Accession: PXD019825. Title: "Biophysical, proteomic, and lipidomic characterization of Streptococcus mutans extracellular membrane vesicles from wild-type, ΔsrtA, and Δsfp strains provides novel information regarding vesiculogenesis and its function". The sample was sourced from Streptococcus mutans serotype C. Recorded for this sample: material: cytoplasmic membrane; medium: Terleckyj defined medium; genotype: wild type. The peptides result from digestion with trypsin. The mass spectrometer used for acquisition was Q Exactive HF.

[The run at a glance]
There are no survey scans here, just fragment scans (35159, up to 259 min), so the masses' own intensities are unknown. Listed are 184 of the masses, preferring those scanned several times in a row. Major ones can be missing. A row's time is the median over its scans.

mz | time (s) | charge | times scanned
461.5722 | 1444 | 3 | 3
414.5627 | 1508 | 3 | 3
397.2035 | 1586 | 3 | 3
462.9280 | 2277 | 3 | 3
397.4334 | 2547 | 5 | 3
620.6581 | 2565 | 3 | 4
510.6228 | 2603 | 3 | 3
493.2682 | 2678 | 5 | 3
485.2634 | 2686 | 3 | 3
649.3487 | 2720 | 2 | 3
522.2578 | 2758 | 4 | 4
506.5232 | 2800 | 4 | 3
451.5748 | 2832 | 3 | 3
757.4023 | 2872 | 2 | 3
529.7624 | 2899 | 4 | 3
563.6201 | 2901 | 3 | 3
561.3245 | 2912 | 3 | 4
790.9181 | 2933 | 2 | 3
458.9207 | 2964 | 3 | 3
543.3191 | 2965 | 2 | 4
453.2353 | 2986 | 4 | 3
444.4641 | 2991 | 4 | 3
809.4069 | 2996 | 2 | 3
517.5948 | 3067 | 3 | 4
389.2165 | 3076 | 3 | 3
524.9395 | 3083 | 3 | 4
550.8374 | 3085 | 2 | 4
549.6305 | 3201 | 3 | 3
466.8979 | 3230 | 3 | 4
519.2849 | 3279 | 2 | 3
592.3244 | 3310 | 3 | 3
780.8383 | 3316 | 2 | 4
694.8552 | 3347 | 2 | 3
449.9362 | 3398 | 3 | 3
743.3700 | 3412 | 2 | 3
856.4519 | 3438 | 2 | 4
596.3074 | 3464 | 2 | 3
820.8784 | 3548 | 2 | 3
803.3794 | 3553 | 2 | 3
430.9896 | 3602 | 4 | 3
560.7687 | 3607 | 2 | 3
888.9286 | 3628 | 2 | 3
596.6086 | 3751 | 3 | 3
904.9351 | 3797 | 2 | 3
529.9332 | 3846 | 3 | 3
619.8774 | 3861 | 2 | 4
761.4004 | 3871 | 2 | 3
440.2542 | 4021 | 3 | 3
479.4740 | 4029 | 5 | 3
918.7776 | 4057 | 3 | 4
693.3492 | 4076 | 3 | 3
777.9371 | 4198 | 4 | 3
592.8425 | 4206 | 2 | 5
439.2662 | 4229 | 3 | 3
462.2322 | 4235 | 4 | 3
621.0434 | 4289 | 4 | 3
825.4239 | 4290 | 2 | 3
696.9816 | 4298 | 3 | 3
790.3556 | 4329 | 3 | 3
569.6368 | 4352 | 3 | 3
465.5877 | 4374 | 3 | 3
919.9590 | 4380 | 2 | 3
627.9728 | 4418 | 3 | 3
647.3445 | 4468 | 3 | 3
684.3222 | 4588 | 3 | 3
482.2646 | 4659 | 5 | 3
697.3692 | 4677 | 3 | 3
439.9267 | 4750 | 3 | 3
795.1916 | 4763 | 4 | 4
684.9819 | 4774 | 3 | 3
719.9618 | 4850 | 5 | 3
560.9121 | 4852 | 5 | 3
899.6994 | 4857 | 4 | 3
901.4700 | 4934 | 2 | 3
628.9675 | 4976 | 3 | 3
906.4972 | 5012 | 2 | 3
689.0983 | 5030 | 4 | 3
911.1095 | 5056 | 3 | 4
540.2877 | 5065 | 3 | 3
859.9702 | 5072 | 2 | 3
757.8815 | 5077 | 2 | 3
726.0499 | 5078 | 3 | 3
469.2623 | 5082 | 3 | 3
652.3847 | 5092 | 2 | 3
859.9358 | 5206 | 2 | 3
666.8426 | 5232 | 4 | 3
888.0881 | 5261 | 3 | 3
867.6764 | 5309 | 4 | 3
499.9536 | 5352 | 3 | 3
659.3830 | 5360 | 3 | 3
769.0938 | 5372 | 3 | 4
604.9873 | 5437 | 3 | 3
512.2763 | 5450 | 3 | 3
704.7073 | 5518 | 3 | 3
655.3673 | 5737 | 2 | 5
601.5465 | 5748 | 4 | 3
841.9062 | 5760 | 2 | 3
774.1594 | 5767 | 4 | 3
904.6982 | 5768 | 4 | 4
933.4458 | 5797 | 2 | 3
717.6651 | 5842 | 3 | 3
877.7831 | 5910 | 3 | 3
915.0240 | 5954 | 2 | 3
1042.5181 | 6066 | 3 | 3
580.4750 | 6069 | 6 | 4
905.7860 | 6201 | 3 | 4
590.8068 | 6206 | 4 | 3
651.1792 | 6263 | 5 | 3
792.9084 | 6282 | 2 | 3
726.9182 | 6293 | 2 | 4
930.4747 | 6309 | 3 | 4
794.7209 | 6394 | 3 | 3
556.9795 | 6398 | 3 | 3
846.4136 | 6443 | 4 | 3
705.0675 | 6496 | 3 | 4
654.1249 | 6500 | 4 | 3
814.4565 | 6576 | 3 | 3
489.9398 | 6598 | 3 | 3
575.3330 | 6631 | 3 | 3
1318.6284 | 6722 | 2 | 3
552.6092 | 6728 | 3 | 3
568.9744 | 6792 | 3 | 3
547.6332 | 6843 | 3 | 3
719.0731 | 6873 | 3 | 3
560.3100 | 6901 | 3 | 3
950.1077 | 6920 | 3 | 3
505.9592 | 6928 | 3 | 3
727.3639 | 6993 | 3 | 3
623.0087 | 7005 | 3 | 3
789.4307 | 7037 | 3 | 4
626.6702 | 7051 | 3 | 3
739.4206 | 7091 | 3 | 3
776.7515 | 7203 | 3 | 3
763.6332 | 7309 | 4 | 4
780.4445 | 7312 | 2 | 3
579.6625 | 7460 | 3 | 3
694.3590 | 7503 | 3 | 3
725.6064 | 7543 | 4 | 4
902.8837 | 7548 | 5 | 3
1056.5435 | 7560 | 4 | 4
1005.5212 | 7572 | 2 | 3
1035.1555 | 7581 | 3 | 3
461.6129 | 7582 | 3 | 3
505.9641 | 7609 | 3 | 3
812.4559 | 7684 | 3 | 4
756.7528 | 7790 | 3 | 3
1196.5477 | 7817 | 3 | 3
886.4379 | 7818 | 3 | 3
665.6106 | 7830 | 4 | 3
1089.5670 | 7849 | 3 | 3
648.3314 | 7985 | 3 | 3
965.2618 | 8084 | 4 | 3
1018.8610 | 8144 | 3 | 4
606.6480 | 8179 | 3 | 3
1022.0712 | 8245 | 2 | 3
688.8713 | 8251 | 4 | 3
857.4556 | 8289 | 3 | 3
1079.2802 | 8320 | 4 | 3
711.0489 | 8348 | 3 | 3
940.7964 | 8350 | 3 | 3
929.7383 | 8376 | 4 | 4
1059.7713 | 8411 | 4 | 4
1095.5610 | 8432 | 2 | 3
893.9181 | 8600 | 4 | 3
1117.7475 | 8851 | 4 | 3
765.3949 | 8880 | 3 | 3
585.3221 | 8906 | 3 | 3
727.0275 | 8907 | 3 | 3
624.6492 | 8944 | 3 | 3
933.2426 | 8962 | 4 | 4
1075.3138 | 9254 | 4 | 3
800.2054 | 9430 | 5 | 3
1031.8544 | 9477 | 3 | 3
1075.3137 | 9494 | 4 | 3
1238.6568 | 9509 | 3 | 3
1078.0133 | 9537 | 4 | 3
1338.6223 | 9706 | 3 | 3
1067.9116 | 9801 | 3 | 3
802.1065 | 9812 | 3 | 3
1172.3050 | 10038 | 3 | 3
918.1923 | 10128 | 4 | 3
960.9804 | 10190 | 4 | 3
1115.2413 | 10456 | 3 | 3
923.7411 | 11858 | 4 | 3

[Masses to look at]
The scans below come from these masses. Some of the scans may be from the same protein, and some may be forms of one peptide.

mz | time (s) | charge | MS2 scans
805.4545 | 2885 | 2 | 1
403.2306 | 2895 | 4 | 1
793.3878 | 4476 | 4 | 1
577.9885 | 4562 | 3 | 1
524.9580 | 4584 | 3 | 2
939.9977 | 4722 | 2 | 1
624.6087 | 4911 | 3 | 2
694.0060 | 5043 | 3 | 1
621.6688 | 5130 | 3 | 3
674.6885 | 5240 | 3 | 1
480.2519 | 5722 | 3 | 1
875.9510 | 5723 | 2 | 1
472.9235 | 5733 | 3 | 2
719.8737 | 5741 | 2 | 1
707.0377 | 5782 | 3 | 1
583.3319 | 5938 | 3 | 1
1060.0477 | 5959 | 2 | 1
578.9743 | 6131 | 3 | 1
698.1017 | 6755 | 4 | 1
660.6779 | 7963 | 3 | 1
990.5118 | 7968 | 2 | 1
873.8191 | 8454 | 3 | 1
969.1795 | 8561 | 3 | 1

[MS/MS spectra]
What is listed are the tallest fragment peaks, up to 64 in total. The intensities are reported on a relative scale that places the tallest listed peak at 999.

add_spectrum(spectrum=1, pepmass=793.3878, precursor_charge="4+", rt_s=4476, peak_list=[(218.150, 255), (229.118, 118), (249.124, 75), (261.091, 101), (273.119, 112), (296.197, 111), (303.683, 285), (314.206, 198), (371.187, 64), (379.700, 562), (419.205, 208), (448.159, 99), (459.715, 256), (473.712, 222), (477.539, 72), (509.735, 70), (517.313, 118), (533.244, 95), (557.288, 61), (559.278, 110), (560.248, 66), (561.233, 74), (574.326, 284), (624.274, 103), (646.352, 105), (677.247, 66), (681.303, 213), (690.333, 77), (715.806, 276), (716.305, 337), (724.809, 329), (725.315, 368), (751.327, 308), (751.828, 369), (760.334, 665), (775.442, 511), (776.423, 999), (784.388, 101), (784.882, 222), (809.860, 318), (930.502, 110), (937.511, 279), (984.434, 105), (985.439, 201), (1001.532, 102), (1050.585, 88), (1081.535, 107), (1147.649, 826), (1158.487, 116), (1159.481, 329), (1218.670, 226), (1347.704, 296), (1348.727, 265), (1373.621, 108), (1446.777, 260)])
Best match: EMGYSHIGIMDRDNLYGAFHFIKEAQK 0.60
Protein: DNA polymerase III subunit alpha (IGS65_002345, A0AAX1K3L9), if the peptide is right
Peak annotations:
776.423: y13(2+)
574.326: y9(2+)
1218.670: y10
1373.621: b12-NH3
646.352: y16(3+)
261.091: b2
560.248: b10(2+)

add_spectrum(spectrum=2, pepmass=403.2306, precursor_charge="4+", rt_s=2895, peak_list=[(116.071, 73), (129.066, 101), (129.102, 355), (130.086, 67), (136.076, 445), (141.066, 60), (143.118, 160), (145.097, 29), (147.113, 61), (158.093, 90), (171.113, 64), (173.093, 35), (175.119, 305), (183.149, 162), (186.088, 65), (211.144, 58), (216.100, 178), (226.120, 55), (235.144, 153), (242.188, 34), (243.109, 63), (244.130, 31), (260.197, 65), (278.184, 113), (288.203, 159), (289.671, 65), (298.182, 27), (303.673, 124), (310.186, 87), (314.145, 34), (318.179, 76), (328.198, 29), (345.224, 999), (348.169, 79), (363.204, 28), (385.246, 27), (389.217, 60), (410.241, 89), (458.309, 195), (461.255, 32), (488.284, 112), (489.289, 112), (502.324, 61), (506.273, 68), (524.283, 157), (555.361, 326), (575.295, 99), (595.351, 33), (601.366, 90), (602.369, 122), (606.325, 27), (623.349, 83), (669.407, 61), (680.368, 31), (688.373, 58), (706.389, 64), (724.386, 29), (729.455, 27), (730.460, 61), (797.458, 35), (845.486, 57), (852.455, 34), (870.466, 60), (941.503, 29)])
Best match: EGLKNVTAGANPIGIR 0.99
Protein: Chaperonin GroEL (groEL, Q8CWW6)
Peak annotations:
345.224: y3
555.361: y5
175.119: y1
458.309: y4
183.149: PI-CO internal
143.118: GL-CO internal
288.203: y2
524.283: b5-H2O
278.184: y5(2+)
129.066: AG internal
158.093: y1-NH3
410.241: b4-H2O
623.349: b6-H2O
186.088: AN internal
171.113: GL internal
243.109: GAN internal
669.407: y6
870.466: b9
211.144: PI internal
173.093: TA internal
797.458: y8
314.145: AGAN internal
852.455: b9-H2O
242.188: LK internal
941.503: b10
145.097: TA-CO internal
328.198: y3-NH3

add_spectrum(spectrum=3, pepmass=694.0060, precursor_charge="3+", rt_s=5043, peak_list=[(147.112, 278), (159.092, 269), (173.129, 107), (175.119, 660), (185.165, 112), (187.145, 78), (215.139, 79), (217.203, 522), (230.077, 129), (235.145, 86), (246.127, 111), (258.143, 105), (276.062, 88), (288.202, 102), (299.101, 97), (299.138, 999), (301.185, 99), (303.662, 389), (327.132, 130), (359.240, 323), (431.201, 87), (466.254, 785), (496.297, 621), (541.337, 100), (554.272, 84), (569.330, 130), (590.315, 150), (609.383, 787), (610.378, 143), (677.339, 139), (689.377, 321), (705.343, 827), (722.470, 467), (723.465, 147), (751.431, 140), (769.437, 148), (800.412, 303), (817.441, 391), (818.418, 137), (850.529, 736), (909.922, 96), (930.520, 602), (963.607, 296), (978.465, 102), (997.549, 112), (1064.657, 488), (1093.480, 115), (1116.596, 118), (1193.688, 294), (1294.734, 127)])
Best match: YYDNDDTETLQILHAIR 0.99
Protein: DNA polymerase III subunit alpha (IGS65_002345, A0AAX1K3L9)
Peak annotations:
299.138: a2
609.383: y5
850.529: y7
175.119: y1
496.297: y4
1064.657: y9
722.470: y6
359.240: y3
963.607: y8
1193.688: y10
327.132: b2
230.077: DN internal
1294.734: y11
288.202: y2
215.139: TL internal
187.145: TL-CO internal

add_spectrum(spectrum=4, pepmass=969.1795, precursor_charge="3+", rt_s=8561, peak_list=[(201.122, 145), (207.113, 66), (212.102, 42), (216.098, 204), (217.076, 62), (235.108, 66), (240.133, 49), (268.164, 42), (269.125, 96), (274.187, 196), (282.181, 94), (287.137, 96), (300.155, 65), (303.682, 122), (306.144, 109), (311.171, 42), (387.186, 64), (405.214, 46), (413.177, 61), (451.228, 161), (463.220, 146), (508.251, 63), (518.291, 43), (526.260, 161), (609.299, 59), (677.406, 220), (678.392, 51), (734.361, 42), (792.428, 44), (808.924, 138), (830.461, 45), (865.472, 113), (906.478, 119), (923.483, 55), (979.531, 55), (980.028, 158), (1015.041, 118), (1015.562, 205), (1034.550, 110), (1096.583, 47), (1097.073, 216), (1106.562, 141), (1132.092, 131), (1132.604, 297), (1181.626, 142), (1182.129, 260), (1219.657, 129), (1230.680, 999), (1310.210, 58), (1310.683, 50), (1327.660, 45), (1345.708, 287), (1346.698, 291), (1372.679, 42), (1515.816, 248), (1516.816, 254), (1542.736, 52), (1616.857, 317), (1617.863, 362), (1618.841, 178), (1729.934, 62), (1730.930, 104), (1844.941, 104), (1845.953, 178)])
Best match: GSAAGSLVAYALDITGIDPVKNDLLFER 0.99
Protein: DNA polymerase III subunit alpha (IGS65_002345, A0AAX1K3L9)
Peak annotations:
1230.680: y10
1617.863: y14 isotope
1616.857: y14
1132.604: y20(2+) isotope
1345.708: y11
1182.129: y21(2+) isotope
1516.816: y13 isotope
1515.816: y13
677.406: y5
216.098: b3
1845.953: y16 isotope
451.228: y3
526.260: b7-H2O
463.220: YALD internal
201.122: SL internal
1181.626: y21(2+)
1106.562: b23-NH3(2+)
808.924: y14(2+)
1132.092: y20(2+)
1219.657: b25-NH3(2+)
906.478: y7
1015.041: y18(2+)
865.472: y15(2+)
1034.550: y8
306.144: AYA internal
1844.941: y16
1730.930: y15 isotope
269.125: b4-H2O
287.137: b4
235.108: AY internal
207.113: AY-CO internal
300.155: ALD internal
387.186: DITG internal
1729.934: y15
413.177: b6-H2O
1310.210: y24(2+)
979.531: y17(2+)
1096.583: y19(2+)
405.214: VAYA internal
792.428: y6

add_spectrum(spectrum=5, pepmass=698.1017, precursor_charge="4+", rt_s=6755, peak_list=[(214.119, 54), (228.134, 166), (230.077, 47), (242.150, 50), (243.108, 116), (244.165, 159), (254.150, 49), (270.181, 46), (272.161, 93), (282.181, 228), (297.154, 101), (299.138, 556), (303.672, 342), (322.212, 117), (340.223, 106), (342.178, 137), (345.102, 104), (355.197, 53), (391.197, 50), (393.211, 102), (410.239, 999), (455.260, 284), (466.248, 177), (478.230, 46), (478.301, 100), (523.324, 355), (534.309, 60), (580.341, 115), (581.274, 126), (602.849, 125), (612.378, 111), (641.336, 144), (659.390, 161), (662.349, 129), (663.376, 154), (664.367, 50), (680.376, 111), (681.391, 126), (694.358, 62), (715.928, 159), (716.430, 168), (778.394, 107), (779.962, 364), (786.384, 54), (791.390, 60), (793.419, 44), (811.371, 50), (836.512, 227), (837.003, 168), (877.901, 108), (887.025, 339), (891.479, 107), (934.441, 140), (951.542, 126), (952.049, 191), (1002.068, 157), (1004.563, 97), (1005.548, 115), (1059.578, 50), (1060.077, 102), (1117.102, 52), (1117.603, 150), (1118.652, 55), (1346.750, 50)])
Best match: YYDNDDTETLQILHAIRDNLPLR with an M+1 precursor 0.85; or YYDN(deam)DDTETLQILHAIRDNLPLR 0.10
Protein: DNA polymerase III subunit alpha (IGS65_002345, A0AAX1K3L9)
Peak annotations for the first candidate:
299.138: a2
779.962: y13(2+)
887.025: y15(2+)
836.512: y14(2+)
952.049: y16(2+) isotope
716.430: y12(2+) isotope
659.390: y11(2+)
715.928: y12(2+)
1002.068: y17(2+)
1117.603: y19(2+) isotope
951.542: y16(2+)
602.849: y10(2+)
612.378: y5
345.102: DND internal
1060.077: y18(2+) isotope
534.309: y9(2+)
355.197: y6-H2O(2+)
1117.102: y19(2+)
1059.578: y18(2+)

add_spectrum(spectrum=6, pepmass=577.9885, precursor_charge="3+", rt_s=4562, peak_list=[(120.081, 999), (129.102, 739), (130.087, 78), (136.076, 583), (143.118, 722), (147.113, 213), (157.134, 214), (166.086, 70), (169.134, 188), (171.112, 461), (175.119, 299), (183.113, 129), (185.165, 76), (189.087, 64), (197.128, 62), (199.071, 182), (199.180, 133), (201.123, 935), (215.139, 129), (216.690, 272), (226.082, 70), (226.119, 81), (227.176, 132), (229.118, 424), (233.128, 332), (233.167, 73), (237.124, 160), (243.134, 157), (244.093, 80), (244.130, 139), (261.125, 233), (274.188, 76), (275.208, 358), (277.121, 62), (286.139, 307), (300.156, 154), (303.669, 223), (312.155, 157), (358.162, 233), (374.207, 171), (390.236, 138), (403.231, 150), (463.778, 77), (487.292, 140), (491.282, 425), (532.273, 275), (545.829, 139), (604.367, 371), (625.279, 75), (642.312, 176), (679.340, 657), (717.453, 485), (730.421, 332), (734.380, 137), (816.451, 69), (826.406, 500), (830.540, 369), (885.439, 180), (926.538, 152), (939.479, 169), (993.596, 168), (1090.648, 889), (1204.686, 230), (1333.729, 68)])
Best match: VADLENPYLLITDKK 0.99
Protein: Chaperonin GroEL (groEL, Q8CWW6)
Peak annotations:
1090.648: y9
129.102: y1-H2O
143.118: a2
136.076: imm(Y)
717.453: y6
171.112: b2
491.282: y4
604.367: y5
830.540: y7
275.208: y2
286.139: b3
358.162: DLE internal
1204.686: y10
147.113: y1
642.312: b6
374.207: PYL internal
993.596: y8
300.156: ADL internal
487.292: PYLL internal
545.829: y9(2+)
390.236: y3
130.087: y1-NH3
625.279: b6-NH3
1333.729: y11

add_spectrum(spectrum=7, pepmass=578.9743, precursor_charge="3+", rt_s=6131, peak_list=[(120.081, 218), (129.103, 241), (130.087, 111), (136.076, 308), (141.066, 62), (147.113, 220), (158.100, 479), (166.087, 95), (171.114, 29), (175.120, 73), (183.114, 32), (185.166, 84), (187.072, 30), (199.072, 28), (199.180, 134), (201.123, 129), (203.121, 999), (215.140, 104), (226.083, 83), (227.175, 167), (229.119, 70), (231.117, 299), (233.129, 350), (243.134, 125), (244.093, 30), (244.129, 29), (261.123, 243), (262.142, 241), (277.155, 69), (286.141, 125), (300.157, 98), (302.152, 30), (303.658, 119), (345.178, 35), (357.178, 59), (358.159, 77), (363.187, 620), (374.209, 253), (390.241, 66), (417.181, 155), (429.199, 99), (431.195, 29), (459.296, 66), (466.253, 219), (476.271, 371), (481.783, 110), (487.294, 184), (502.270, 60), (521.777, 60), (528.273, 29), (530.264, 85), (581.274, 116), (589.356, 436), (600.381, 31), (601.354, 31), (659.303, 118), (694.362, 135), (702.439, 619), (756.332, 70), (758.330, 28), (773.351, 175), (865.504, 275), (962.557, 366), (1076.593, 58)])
Best match: MVADLENPYLLITDK 0.90
Protein: Chaperonin GroEL (groEL, Q8CWW6)
Peak annotations:
203.121: a2
363.187: y3
702.439: y6
589.356: y5
476.271: y4
962.557: y8
233.129: PY-CO internal
136.076: imm(Y)
231.117: b2
865.504: y7
374.209: PYL internal
261.123: PY internal
129.103: y1-H2O
262.142: y2
147.113: y1
487.294: PYLL internal
773.351: b7
227.175: LL internal
417.181: b4
199.180: LL-CO internal
201.123: DL-CO internal
243.134: LE internal
286.141: VAD internal
659.303: b6
130.087: y1-NH3
481.783: y8(2+)
215.140: IT internal
429.199: ADLE internal
300.157: ADL internal
530.264: b5
226.083: EN-H2O internal
358.159: DLE internal
229.119: DL internal
277.155: YL internal
390.241: YLL internal
502.270: a5
357.178: LEN internal
1076.593: y9
345.178: y3-H2O
187.072: AD internal
244.093: EN internal
302.152: b3
244.129: y2-H2O
171.114: VA internal

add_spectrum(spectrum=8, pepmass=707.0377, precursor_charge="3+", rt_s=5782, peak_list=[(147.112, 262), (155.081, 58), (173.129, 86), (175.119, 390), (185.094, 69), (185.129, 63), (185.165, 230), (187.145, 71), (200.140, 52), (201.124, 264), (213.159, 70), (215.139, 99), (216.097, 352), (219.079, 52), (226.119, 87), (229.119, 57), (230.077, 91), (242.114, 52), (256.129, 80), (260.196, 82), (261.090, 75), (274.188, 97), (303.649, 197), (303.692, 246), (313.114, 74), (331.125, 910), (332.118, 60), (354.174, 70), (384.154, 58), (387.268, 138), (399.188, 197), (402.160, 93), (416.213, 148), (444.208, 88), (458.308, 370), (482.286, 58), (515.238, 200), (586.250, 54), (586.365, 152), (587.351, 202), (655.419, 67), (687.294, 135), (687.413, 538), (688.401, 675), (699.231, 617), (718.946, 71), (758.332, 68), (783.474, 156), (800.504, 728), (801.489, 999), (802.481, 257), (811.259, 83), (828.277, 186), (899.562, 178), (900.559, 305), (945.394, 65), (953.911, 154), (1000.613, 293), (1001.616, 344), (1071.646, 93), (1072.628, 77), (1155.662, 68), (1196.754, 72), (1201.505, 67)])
Best match: TNDIAGDGTTTATVLTQAIVR with an M+1 precursor 0.90
Protein: Chaperonin GroEL (groEL, Q8CWW6)
Peak annotations:
331.125: b3
800.504: y7
687.413: y6
175.119: y1
458.308: y4
216.097: b2
1001.616: y9 isotope
900.559: y8 isotope
1000.613: y9
201.124: TV internal
185.165: VL-CO internal
899.562: y8
783.474: y7-NH3
586.365: y5
416.213: a4
387.268: y3
687.294: b7
215.139: LT internal
274.188: y2
1071.646: y10
230.077: ND internal
444.208: b4
173.129: TV-CO internal
313.114: b3-H2O
187.145: LT-CO internal
213.159: VL internal
1155.662: y11-NH3
185.129: IA internal
229.119: DI internal

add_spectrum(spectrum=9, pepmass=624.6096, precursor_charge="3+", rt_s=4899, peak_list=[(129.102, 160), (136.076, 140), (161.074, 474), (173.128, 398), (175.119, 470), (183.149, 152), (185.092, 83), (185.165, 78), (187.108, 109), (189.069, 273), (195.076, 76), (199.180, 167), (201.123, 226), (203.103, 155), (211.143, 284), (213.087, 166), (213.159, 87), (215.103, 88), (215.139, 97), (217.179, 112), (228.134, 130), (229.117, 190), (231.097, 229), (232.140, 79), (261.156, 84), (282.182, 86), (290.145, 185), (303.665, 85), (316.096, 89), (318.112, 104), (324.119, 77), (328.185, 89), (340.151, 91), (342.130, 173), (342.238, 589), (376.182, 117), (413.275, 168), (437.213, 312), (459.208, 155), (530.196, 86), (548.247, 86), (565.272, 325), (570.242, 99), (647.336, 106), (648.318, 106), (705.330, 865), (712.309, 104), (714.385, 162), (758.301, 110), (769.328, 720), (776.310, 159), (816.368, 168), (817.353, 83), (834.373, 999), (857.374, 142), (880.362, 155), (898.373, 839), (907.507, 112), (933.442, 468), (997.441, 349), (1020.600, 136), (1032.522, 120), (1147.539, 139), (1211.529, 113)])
Best match: GMETELDVVEGM(ox)QFDR 0.99
Protein: Chaperonin GroEL (groEL, Q8CWW6)
Peak annotations:
834.373: y7-CH4SO
705.330: y6-CH4SO
898.373: y7
769.328: y6
161.074: a2
175.119: y1
933.442: y8-CH4SO
997.441: y8
565.272: y4
437.213: y3
189.069: b2
290.145: y2
776.310: b7
459.208: TELD internal
880.362: y7-H2O
857.374: b8-H2O
1147.539: y10-CH4SO
1211.529: y10
758.301: b7-H2O
712.309: y5
318.112: b3
328.185: LDV internal
530.196: b5-H2O
548.247: y4-NH3

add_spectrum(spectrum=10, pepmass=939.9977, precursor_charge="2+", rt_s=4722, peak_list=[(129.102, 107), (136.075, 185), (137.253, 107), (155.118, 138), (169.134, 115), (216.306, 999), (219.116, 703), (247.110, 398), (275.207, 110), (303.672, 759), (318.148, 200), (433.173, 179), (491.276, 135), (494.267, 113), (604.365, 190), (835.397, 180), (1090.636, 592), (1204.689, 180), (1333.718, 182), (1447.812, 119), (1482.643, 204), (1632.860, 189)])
Relative to scan 6, the neutral mass is about 147.04 Da heavier. Shared peaks include that scan's y2, y4, y5, y9, y10 and y11. Shifted by that mass: scan 6's b2 to 318.148 (b3 here), b3 to 433.173 (b4 here).
Best match: M(ox)VADLENPYLLITDKK 0.99
Protein: Chaperonin GroEL (groEL, Q8CWW6)
Peak annotations:
219.116: a2
1090.636: y9
247.110: b2
318.148: b3
604.365: y5
1632.860: y14
136.075: imm(Y)
1333.718: y11
1204.689: y10
433.173: b4
491.276: y4
275.207: y2
129.102: y1-H2O

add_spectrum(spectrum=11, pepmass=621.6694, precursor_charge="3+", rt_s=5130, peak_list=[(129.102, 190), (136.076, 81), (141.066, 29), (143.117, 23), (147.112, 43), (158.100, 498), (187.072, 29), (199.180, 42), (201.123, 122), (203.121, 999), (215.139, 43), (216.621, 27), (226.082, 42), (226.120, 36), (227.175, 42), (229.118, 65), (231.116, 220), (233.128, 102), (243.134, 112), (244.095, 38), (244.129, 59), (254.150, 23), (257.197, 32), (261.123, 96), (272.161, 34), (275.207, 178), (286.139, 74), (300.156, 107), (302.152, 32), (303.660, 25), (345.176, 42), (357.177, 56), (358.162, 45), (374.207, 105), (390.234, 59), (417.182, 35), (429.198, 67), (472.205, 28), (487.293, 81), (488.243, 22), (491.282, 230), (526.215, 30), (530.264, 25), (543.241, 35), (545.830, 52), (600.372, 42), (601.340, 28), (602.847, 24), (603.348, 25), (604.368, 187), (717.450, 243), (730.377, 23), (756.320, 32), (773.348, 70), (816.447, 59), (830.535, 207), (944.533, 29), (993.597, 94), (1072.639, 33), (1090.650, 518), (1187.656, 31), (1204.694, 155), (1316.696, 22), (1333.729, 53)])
Against scan 10, the neutral mass is about 15.99 Da lighter. The peaks in common include that scan's y2, y4, y5, y9, y10 and y11. Shifted by that mass: that scan's b2 to 231.116, b3 to 302.152, b4 to 417.182.
Best match: MVADLENPYLLITDKK 0.99
Protein: Chaperonin GroEL (groEL, Q8CWW6)
Peak annotations:
203.121: a2
1090.650: y9
717.450: y6
491.282: y4
231.116: b2
830.535: y7
129.102: y1-H2O
604.368: y5
275.207: y2
1204.694: y10
201.123: DL-CO internal
243.134: LE internal
300.156: ADL internal
374.207: PYL internal
233.128: PY-CO internal
261.123: PY internal
993.597: y8
487.293: PYLL internal
136.076: imm(Y)
286.139: VAD internal
773.348: b7
429.198: ADLE internal
229.118: DL internal
390.234: y3
244.129: DK internal
357.177: LEN internal
1333.729: y11
545.830: y9(2+)
358.162: DLE internal
147.112: y1
215.139: IT internal
600.372: PYLLI internal
199.180: LL-CO internal
227.175: LL internal
345.176: TDK internal
417.182: b4
1072.639: y9-H2O
302.152: b3
756.320: b7-NH3
257.197: y2-H2O
1187.656: y10-NH3
187.072: AD internal
472.205: DLEN internal
530.264: b5
603.348: y10(2+) isotope
602.847: y10(2+)

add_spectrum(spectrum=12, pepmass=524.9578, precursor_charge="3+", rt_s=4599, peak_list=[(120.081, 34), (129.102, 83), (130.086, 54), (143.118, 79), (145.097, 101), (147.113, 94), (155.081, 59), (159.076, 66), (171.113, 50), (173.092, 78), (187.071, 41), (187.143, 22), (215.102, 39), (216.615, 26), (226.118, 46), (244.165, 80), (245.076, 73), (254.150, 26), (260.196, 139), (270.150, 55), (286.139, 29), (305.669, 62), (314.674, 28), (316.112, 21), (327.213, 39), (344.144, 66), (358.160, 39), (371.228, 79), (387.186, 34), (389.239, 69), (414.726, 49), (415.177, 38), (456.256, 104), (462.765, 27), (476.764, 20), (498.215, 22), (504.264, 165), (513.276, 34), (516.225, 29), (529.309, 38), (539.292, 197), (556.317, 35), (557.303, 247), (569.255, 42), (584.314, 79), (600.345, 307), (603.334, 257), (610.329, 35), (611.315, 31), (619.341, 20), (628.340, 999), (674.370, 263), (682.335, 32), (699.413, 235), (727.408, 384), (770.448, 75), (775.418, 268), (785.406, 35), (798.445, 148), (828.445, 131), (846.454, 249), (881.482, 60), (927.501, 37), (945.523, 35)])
Best match: RGIETAVATAVDELK 0.99
Protein: Chaperonin GroEL (groEL, Q8CWW6)
Peak annotations:
628.340: b6
727.408: b7
600.345: a6
775.418: y7
674.370: y6
603.334: y5
846.454: y8
557.303: b5
699.413: a7
539.292: b5-H2O
504.264: y4
798.445: b8
260.196: y2
828.445: y8-H2O
456.256: b4
145.097: TA-CO internal
147.113: y1
129.102: y1-H2O
143.118: GI-CO internal
371.228: y3-H2O
173.092: TA internal
770.448: a8
245.076: DE internal
389.239: y3
344.144: VDE internal
305.669: b6-H2O(2+)
881.482: b9-H2O
155.081: TA-H2O internal
270.150: b5-H2O(2+)
130.086: y1-NH3
171.113: GI internal
414.726: y8-H2O(2+)
215.102: VD internal
327.213: b3
358.160: DEL internal
529.309: a5
610.329: b6-H2O
945.523: y9
387.186: TAVD internal
611.315: b6-NH3
286.139: AVD internal
314.674: b6(2+)
476.764: b10-H2O(2+)

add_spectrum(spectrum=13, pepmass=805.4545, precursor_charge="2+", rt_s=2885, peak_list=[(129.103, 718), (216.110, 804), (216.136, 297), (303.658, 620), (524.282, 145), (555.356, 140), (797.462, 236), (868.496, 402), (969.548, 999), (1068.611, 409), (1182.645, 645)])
Best match: EGLKNVTAGANPIGIR 0.90
Protein: Chaperonin GroEL (groEL, Q8CWW6)
Peak annotations:
969.548: y10
1182.645: y12
1068.611: y11
868.496: y9
797.462: y8
524.282: b5-H2O
555.356: y5

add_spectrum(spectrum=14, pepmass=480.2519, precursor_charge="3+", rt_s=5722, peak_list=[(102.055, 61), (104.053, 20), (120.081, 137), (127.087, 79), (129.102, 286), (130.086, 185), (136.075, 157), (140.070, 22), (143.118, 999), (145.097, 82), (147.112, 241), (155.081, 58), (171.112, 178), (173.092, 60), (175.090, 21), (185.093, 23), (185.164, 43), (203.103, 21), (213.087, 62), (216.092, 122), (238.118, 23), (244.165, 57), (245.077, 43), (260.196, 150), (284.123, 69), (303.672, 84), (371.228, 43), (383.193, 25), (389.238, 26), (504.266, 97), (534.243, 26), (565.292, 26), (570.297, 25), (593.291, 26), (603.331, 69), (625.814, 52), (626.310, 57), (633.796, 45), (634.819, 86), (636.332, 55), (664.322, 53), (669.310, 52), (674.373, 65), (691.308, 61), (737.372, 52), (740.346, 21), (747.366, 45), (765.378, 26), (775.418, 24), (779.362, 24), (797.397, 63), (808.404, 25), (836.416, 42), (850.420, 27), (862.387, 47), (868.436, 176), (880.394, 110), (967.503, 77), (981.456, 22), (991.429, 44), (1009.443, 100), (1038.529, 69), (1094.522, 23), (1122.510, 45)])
Best match: none found

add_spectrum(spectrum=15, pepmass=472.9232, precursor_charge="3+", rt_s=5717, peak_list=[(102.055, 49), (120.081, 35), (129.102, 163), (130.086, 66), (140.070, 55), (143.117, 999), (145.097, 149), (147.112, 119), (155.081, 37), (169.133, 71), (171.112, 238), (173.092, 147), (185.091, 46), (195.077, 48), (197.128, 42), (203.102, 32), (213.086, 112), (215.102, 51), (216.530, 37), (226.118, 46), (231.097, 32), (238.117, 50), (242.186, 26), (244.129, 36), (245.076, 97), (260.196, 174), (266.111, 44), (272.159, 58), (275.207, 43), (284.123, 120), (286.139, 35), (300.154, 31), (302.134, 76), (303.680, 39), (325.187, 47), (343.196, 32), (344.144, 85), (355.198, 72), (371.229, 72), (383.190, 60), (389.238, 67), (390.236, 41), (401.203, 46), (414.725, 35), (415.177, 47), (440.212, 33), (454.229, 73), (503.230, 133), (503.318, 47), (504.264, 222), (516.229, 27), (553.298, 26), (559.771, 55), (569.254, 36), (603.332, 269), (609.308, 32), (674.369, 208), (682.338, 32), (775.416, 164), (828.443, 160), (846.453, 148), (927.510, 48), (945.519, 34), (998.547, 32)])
Relative to scan 12, the neutral mass is about 156.10 Da lighter. The peaks in common include that scan's y2, y3, y4, y5, y6, y7, y8 and y9. Moved by the same mass: scan 12's b3 to 171.112 (b2 here), b4 to 300.154 (b3 here), b5 to 401.203 (b4 here).
Best match: GIETAVATAVDELK 0.99
Protein: Chaperonin GroEL (groEL, Q8CWW6)
Peak annotations:
143.117: a2
603.332: y5
171.112: b2
504.264: y4
674.369: y6
260.196: y2
775.416: y7
129.102: y1-H2O
828.443: y8-H2O
145.097: TA-CO internal
846.453: y8
173.092: TA internal
284.123: ETA-H2O internal
147.112: y1
213.086: ET-H2O internal
245.076: DE internal
344.144: VDE internal
302.134: ETA internal
454.229: b5-H2O
371.229: y3-H2O
389.238: y3
130.086: y1-NH3
383.190: b4-H2O
272.159: a3
215.102: VD internal
102.055: imm(E)
927.510: y9-H2O
401.203: b4
226.118: ATA-H2O internal
155.081: TA-H2O internal
244.129: ATA internal
286.139: AVD internal
414.725: y8-H2O(2+)
945.519: y9
343.196: TAVA internal
203.102: ET-CO internal
998.547: y10-H2O
231.097: ET internal
300.154: b3
242.186: y2-H2O
553.298: b6-H2O

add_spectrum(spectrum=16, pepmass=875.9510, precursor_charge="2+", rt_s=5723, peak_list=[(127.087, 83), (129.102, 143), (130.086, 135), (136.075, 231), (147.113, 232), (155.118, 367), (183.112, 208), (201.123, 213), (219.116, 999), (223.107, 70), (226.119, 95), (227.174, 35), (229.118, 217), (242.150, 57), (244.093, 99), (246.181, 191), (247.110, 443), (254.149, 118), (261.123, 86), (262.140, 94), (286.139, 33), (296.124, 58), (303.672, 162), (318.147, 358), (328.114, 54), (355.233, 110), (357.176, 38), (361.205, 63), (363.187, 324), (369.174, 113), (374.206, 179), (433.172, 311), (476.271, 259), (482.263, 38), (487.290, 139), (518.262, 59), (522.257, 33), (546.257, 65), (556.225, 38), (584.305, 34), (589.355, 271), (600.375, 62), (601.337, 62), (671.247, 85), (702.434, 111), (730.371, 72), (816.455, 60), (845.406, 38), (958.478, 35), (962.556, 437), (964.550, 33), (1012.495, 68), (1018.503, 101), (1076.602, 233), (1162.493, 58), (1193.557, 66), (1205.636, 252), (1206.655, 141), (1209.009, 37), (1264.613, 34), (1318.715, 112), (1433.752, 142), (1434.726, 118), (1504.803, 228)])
Relative to scan 7, this peptide measures about 15.99 Da heavier. Recurring here: scan 7's y1, y2, y3, y4, y5, y6, y8 and y9. Moved by the same mass: that scan's b2 to 247.110, b3 to 318.147, b4 to 433.172, b5 to 546.257.
Best match: M(ox)VADLENPYLLITDK 0.99
Protein: Chaperonin GroEL (groEL, Q8CWW6)
Peak annotations:
219.116: a2
247.110: b2
962.556: y8
318.147: b3
363.187: y3
433.172: b4
589.355: y5
476.271: y4
1205.636: y10
1076.602: y9
147.113: y1
136.075: imm(Y)
1504.803: y13
229.118: DL internal
201.123: DL-CO internal
183.112: b2-CH4SO
374.206: PYL internal
129.102: y1-H2O
1433.752: y12
487.290: PYLL internal
130.086: y1-NH3
254.149: b3-CH4SO
369.174: b4-CH4SO
1318.715: y11
702.434: y6
244.093: EN internal
262.140: y2
261.123: PY internal
546.257: b5
600.375: PYLLI internal
518.262: a5
482.263: b5-CH4SO
357.176: LEN internal
227.174: LL internal
286.139: VAD internal

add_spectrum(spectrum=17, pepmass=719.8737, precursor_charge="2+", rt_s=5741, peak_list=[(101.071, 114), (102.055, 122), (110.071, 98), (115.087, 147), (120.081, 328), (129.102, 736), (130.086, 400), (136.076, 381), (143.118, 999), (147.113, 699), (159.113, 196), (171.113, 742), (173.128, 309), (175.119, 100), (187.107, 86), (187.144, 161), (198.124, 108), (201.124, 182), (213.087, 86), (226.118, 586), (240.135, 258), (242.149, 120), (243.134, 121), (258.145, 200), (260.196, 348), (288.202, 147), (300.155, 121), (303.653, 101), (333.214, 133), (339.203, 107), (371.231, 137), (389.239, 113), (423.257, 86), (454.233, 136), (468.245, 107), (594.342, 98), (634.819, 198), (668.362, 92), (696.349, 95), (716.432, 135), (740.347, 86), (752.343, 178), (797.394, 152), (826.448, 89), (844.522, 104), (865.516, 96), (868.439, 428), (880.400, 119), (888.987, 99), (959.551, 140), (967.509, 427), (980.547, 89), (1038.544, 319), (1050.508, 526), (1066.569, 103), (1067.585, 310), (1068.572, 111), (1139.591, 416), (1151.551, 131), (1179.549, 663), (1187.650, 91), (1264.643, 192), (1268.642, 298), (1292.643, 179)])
Compared with scan 15, the neutral mass is about 21.99 Da heavier. Shared peaks include scan 15's b2, b3, y1, y2 and y3. Moved by the same mass: scan 15's y6 to 696.349, y7 to 797.394, y8 to 868.439, y9 to 967.509.
Best match: GIETAVATAVDELK, carrying a sodium ion in place of a proton (+21.982 Da) at an undetermined site 0.90
Protein: Chaperonin GroEL (groEL, Q8CWW6)
Peak annotations:
143.118: a2
171.113: b2
129.102: y1-H2O
147.113: y1
1179.549: b12
1050.508: b11
868.439: y8
967.509: y9
1139.591: y11
130.086: y1-NH3
260.196: y2
1038.544: y10
1268.642: y12
634.819: y12(2+)
1264.643: a13
1292.643: b13
797.394: y7
371.231: y3-H2O
454.233: b5-H2O
1151.551: a12
102.055: imm(E)
243.134: IE internal
300.155: b3
242.149: AVA internal
389.239: y3
696.349: y6

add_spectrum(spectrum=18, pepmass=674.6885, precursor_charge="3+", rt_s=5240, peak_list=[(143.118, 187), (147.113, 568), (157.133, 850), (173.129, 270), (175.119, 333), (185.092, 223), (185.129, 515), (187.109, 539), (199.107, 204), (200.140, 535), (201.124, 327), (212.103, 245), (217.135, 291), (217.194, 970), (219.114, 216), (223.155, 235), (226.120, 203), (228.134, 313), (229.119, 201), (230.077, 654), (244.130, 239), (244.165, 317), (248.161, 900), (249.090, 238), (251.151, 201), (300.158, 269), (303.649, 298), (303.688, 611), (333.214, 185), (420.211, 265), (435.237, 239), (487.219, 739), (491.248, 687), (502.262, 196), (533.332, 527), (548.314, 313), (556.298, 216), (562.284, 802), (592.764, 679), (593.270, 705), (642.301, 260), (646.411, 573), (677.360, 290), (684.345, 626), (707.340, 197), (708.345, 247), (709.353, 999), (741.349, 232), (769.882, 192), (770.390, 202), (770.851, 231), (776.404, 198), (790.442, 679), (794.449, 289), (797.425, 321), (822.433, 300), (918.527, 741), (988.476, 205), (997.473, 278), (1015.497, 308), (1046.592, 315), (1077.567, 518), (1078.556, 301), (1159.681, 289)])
Best match: AIDLEDKETLALFAAGDTK with an M+1 precursor 0.99
Protein: DNA polymerase III subunit alpha (IGS65_002345, A0AAX1K3L9)
Peak annotations:
709.353: y7
248.161: y2
157.133: a2
562.284: y6
491.248: y5
147.113: y1
185.129: b2
1015.497: b9
822.433: y8
300.158: b3
420.211: y4

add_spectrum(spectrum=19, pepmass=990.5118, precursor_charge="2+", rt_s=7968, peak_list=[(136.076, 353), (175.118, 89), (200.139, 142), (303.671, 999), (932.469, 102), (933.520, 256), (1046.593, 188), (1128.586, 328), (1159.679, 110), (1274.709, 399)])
Best match: YGQEEVDLIDSSIASILK 0.60
Protein: DNA polymerase III subunit alpha (IGS65_002345, A0AAX1K3L9), if the peptide is right
Peak annotations:
1274.709: y12
136.076: imm(Y)
933.520: y9
1046.593: y10
1159.679: y11

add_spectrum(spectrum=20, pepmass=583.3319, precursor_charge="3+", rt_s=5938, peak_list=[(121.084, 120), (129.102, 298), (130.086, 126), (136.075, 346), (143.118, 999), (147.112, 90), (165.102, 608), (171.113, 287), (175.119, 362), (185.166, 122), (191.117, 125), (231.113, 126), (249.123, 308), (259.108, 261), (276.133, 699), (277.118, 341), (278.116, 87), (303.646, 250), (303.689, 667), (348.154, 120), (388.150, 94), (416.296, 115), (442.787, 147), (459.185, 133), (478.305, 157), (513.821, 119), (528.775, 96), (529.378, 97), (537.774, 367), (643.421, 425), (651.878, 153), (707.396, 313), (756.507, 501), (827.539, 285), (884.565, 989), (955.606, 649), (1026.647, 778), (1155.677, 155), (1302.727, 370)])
Best match: GIFQFEAAGAINLLKR 0.99
Protein: DNA polymerase III subunit alpha (IGS65_002345, A0AAX1K3L9)
Peak annotations:
143.118: a2
884.565: y8
1026.647: y10
276.133: FQ internal
955.606: y9
756.507: y6
643.421: y5
175.119: y1
277.118: FE internal
707.396: y13-NH3(2+)
249.123: FE-CO internal
171.113: b2
827.539: y7
259.108: FE-H2O internal
478.305: y9(2+)
1155.677: y11
651.878: y12(2+)
442.787: y8(2+)
348.154: FEA internal
513.821: y10(2+)
416.296: y3
529.378: y4

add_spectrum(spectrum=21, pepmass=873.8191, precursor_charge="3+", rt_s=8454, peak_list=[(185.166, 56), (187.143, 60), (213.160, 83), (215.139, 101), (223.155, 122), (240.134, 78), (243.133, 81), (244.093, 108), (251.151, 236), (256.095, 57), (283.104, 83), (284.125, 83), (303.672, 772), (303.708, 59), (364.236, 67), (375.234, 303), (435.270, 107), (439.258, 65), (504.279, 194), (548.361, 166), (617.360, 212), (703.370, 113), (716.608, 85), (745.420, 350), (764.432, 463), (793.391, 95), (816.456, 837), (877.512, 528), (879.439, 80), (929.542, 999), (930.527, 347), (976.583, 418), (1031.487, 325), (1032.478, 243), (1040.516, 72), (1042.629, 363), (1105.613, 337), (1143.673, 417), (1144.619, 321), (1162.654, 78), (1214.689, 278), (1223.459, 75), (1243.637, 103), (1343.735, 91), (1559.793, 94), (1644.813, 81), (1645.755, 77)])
Best match: HLIALTDLVEGNEATILAQIESIR 0.99
Protein: DNA polymerase III subunit alpha (IGS65_002345, A0AAX1K3L9)
Peak annotations:
929.542: y8
816.456: y7
877.512: b8
764.432: b7
976.583: b9
1143.673: y10
1042.629: y9
745.420: y6
1105.613: b10
1144.619: b11-H2O
375.234: y3
1214.689: y11
251.151: b2
617.360: y5
504.279: y4
548.361: b5
223.155: a2
703.370: b13(2+)
244.093: NE internal
435.270: b4
215.139: LT internal
1559.793: b15-H2O
1343.735: y12
213.160: LV internal
243.133: IE internal
1162.654: b11
364.236: b3
439.258: b8(2+)
187.143: LT-CO internal
185.166: LV-CO internal

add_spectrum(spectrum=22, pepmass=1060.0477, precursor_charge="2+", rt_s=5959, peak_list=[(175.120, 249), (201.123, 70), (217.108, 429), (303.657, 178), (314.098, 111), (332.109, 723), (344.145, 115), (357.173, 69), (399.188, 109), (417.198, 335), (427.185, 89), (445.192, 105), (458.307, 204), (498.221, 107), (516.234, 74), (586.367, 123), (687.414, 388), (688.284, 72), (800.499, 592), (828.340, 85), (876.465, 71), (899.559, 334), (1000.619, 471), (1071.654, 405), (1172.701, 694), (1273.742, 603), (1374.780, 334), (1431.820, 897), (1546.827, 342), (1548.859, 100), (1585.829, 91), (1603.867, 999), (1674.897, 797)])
Best match: TN(deam)DIAGDGTTTATVLTQAIVR 0.98
Protein: Chaperonin GroEL (groEL, Q8CWW6)
Peak annotations:
1603.867: y16
1431.820: y14
1674.897: y17
332.109: b3
1172.701: y11
1273.742: y12
800.499: y7
1000.619: y9
1071.654: y10
687.414: y6
1546.827: y15
417.198: a4
899.559: y8
1374.780: y13
175.120: y1
458.307: y4
586.367: y5
344.145: N(deam)DI internal
314.098: b3-H2O
498.221: b5-H2O
445.192: b4
1585.829: y16-H2O
427.185: b4-H2O
828.340: b9-H2O
516.234: b5
688.284: b7
201.123: TV internal

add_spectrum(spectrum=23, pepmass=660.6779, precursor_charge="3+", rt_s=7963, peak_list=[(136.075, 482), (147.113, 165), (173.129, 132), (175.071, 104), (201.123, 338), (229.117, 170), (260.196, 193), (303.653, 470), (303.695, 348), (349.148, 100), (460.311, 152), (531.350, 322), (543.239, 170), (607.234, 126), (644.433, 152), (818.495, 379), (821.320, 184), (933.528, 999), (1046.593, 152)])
Best match: YGQEEVDLIDSSIASILK 0.99
Protein: DNA polymerase III subunit alpha (IGS65_002345, A0AAX1K3L9)
Peak annotations:
933.528: y9
136.075: imm(Y)
818.495: y8
201.123: SI internal
531.350: y5
260.196: y2
821.320: b7
229.117: EV internal
147.113: y1
644.433: y6
1046.593: y10
460.311: y4
173.129: SI-CO internal
607.234: b5
175.071: SS internal
349.148: b3

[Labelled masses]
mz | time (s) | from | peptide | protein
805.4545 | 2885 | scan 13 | EGLKNVTAGANPIGIR | groEL
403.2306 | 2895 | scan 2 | EGLKNVTAGANPIGIR | groEL
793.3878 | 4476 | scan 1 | EMGYSHIGIMDRDNLYGAFHFIKEAQK (uncertain) | DNA polymerase III subunit alpha (A0AAX1K3L9), if the peptide is right
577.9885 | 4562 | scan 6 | VADLENPYLLITDKK | groEL
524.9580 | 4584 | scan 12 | RGIETAVATAVDELK | groEL
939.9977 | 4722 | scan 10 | M(ox)VADLENPYLLITDKK | groEL
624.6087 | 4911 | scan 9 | GMETELDVVEGM(ox)QFDR | groEL
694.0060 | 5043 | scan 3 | YYDNDDTETLQILHAIR | DNA polymerase III subunit alpha (A0AAX1K3L9)
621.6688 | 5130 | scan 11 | MVADLENPYLLITDKK | groEL
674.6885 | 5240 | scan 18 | AIDLEDKETLALFAAGDTK with an M+1 precursor | DNA polymerase III subunit alpha (A0AAX1K3L9)
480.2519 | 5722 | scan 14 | unknown | -
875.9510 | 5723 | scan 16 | M(ox)VADLENPYLLITDK | groEL
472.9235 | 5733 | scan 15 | GIETAVATAVDELK | groEL
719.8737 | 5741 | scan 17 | GIETAVATAVDELK with a sodium ion in place of a proton (+21.982 Da) (unlocalised) | groEL
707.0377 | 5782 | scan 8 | TNDIAGDGTTTATVLTQAIVR with an M+1 precursor | groEL
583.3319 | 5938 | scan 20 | GIFQFEAAGAINLLKR | DNA polymerase III subunit alpha (A0AAX1K3L9)
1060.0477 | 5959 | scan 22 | TN(deam)DIAGDGTTTATVLTQAIVR | groEL
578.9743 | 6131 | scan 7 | MVADLENPYLLITDK | groEL
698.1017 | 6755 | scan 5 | YYDNDDTETLQILHAIRDNLPLR with an M+1 precursor | DNA polymerase III subunit alpha (A0AAX1K3L9)
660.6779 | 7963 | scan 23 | YGQEEVDLIDSSIASILK | DNA polymerase III subunit alpha (A0AAX1K3L9)
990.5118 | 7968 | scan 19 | YGQEEVDLIDSSIASILK (uncertain) | DNA polymerase III subunit alpha (A0AAX1K3L9), if the peptide is right
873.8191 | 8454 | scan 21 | HLIALTDLVEGNEATILAQIESIR | DNA polymerase III subunit alpha (A0AAX1K3L9)
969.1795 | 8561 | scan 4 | GSAAGSLVAYALDITGIDPVKNDLLFER | DNA polymerase III subunit alpha (A0AAX1K3L9)

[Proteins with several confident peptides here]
- Scans 2, 6, 7, 8, 9, 10, 11, 12, 13, 15, 16, 17 and 22: 8 peptides of Chaperonin GroEL (groEL, Q8CWW6). These scans cover residues 80-131, 180-195 and 209-224 of its 542 residues.
- Scans 3, 4, 5, 18, 20, 21 and 23: 7 peptides of DNA polymerase III subunit alpha (IGS65_002345, A0AAX1K3L9). These scans cover residues 158-180, 302-329, 519-553, 585-602 and 874-897 of its 1034 residues. Scans 1 and 19 may belong here too.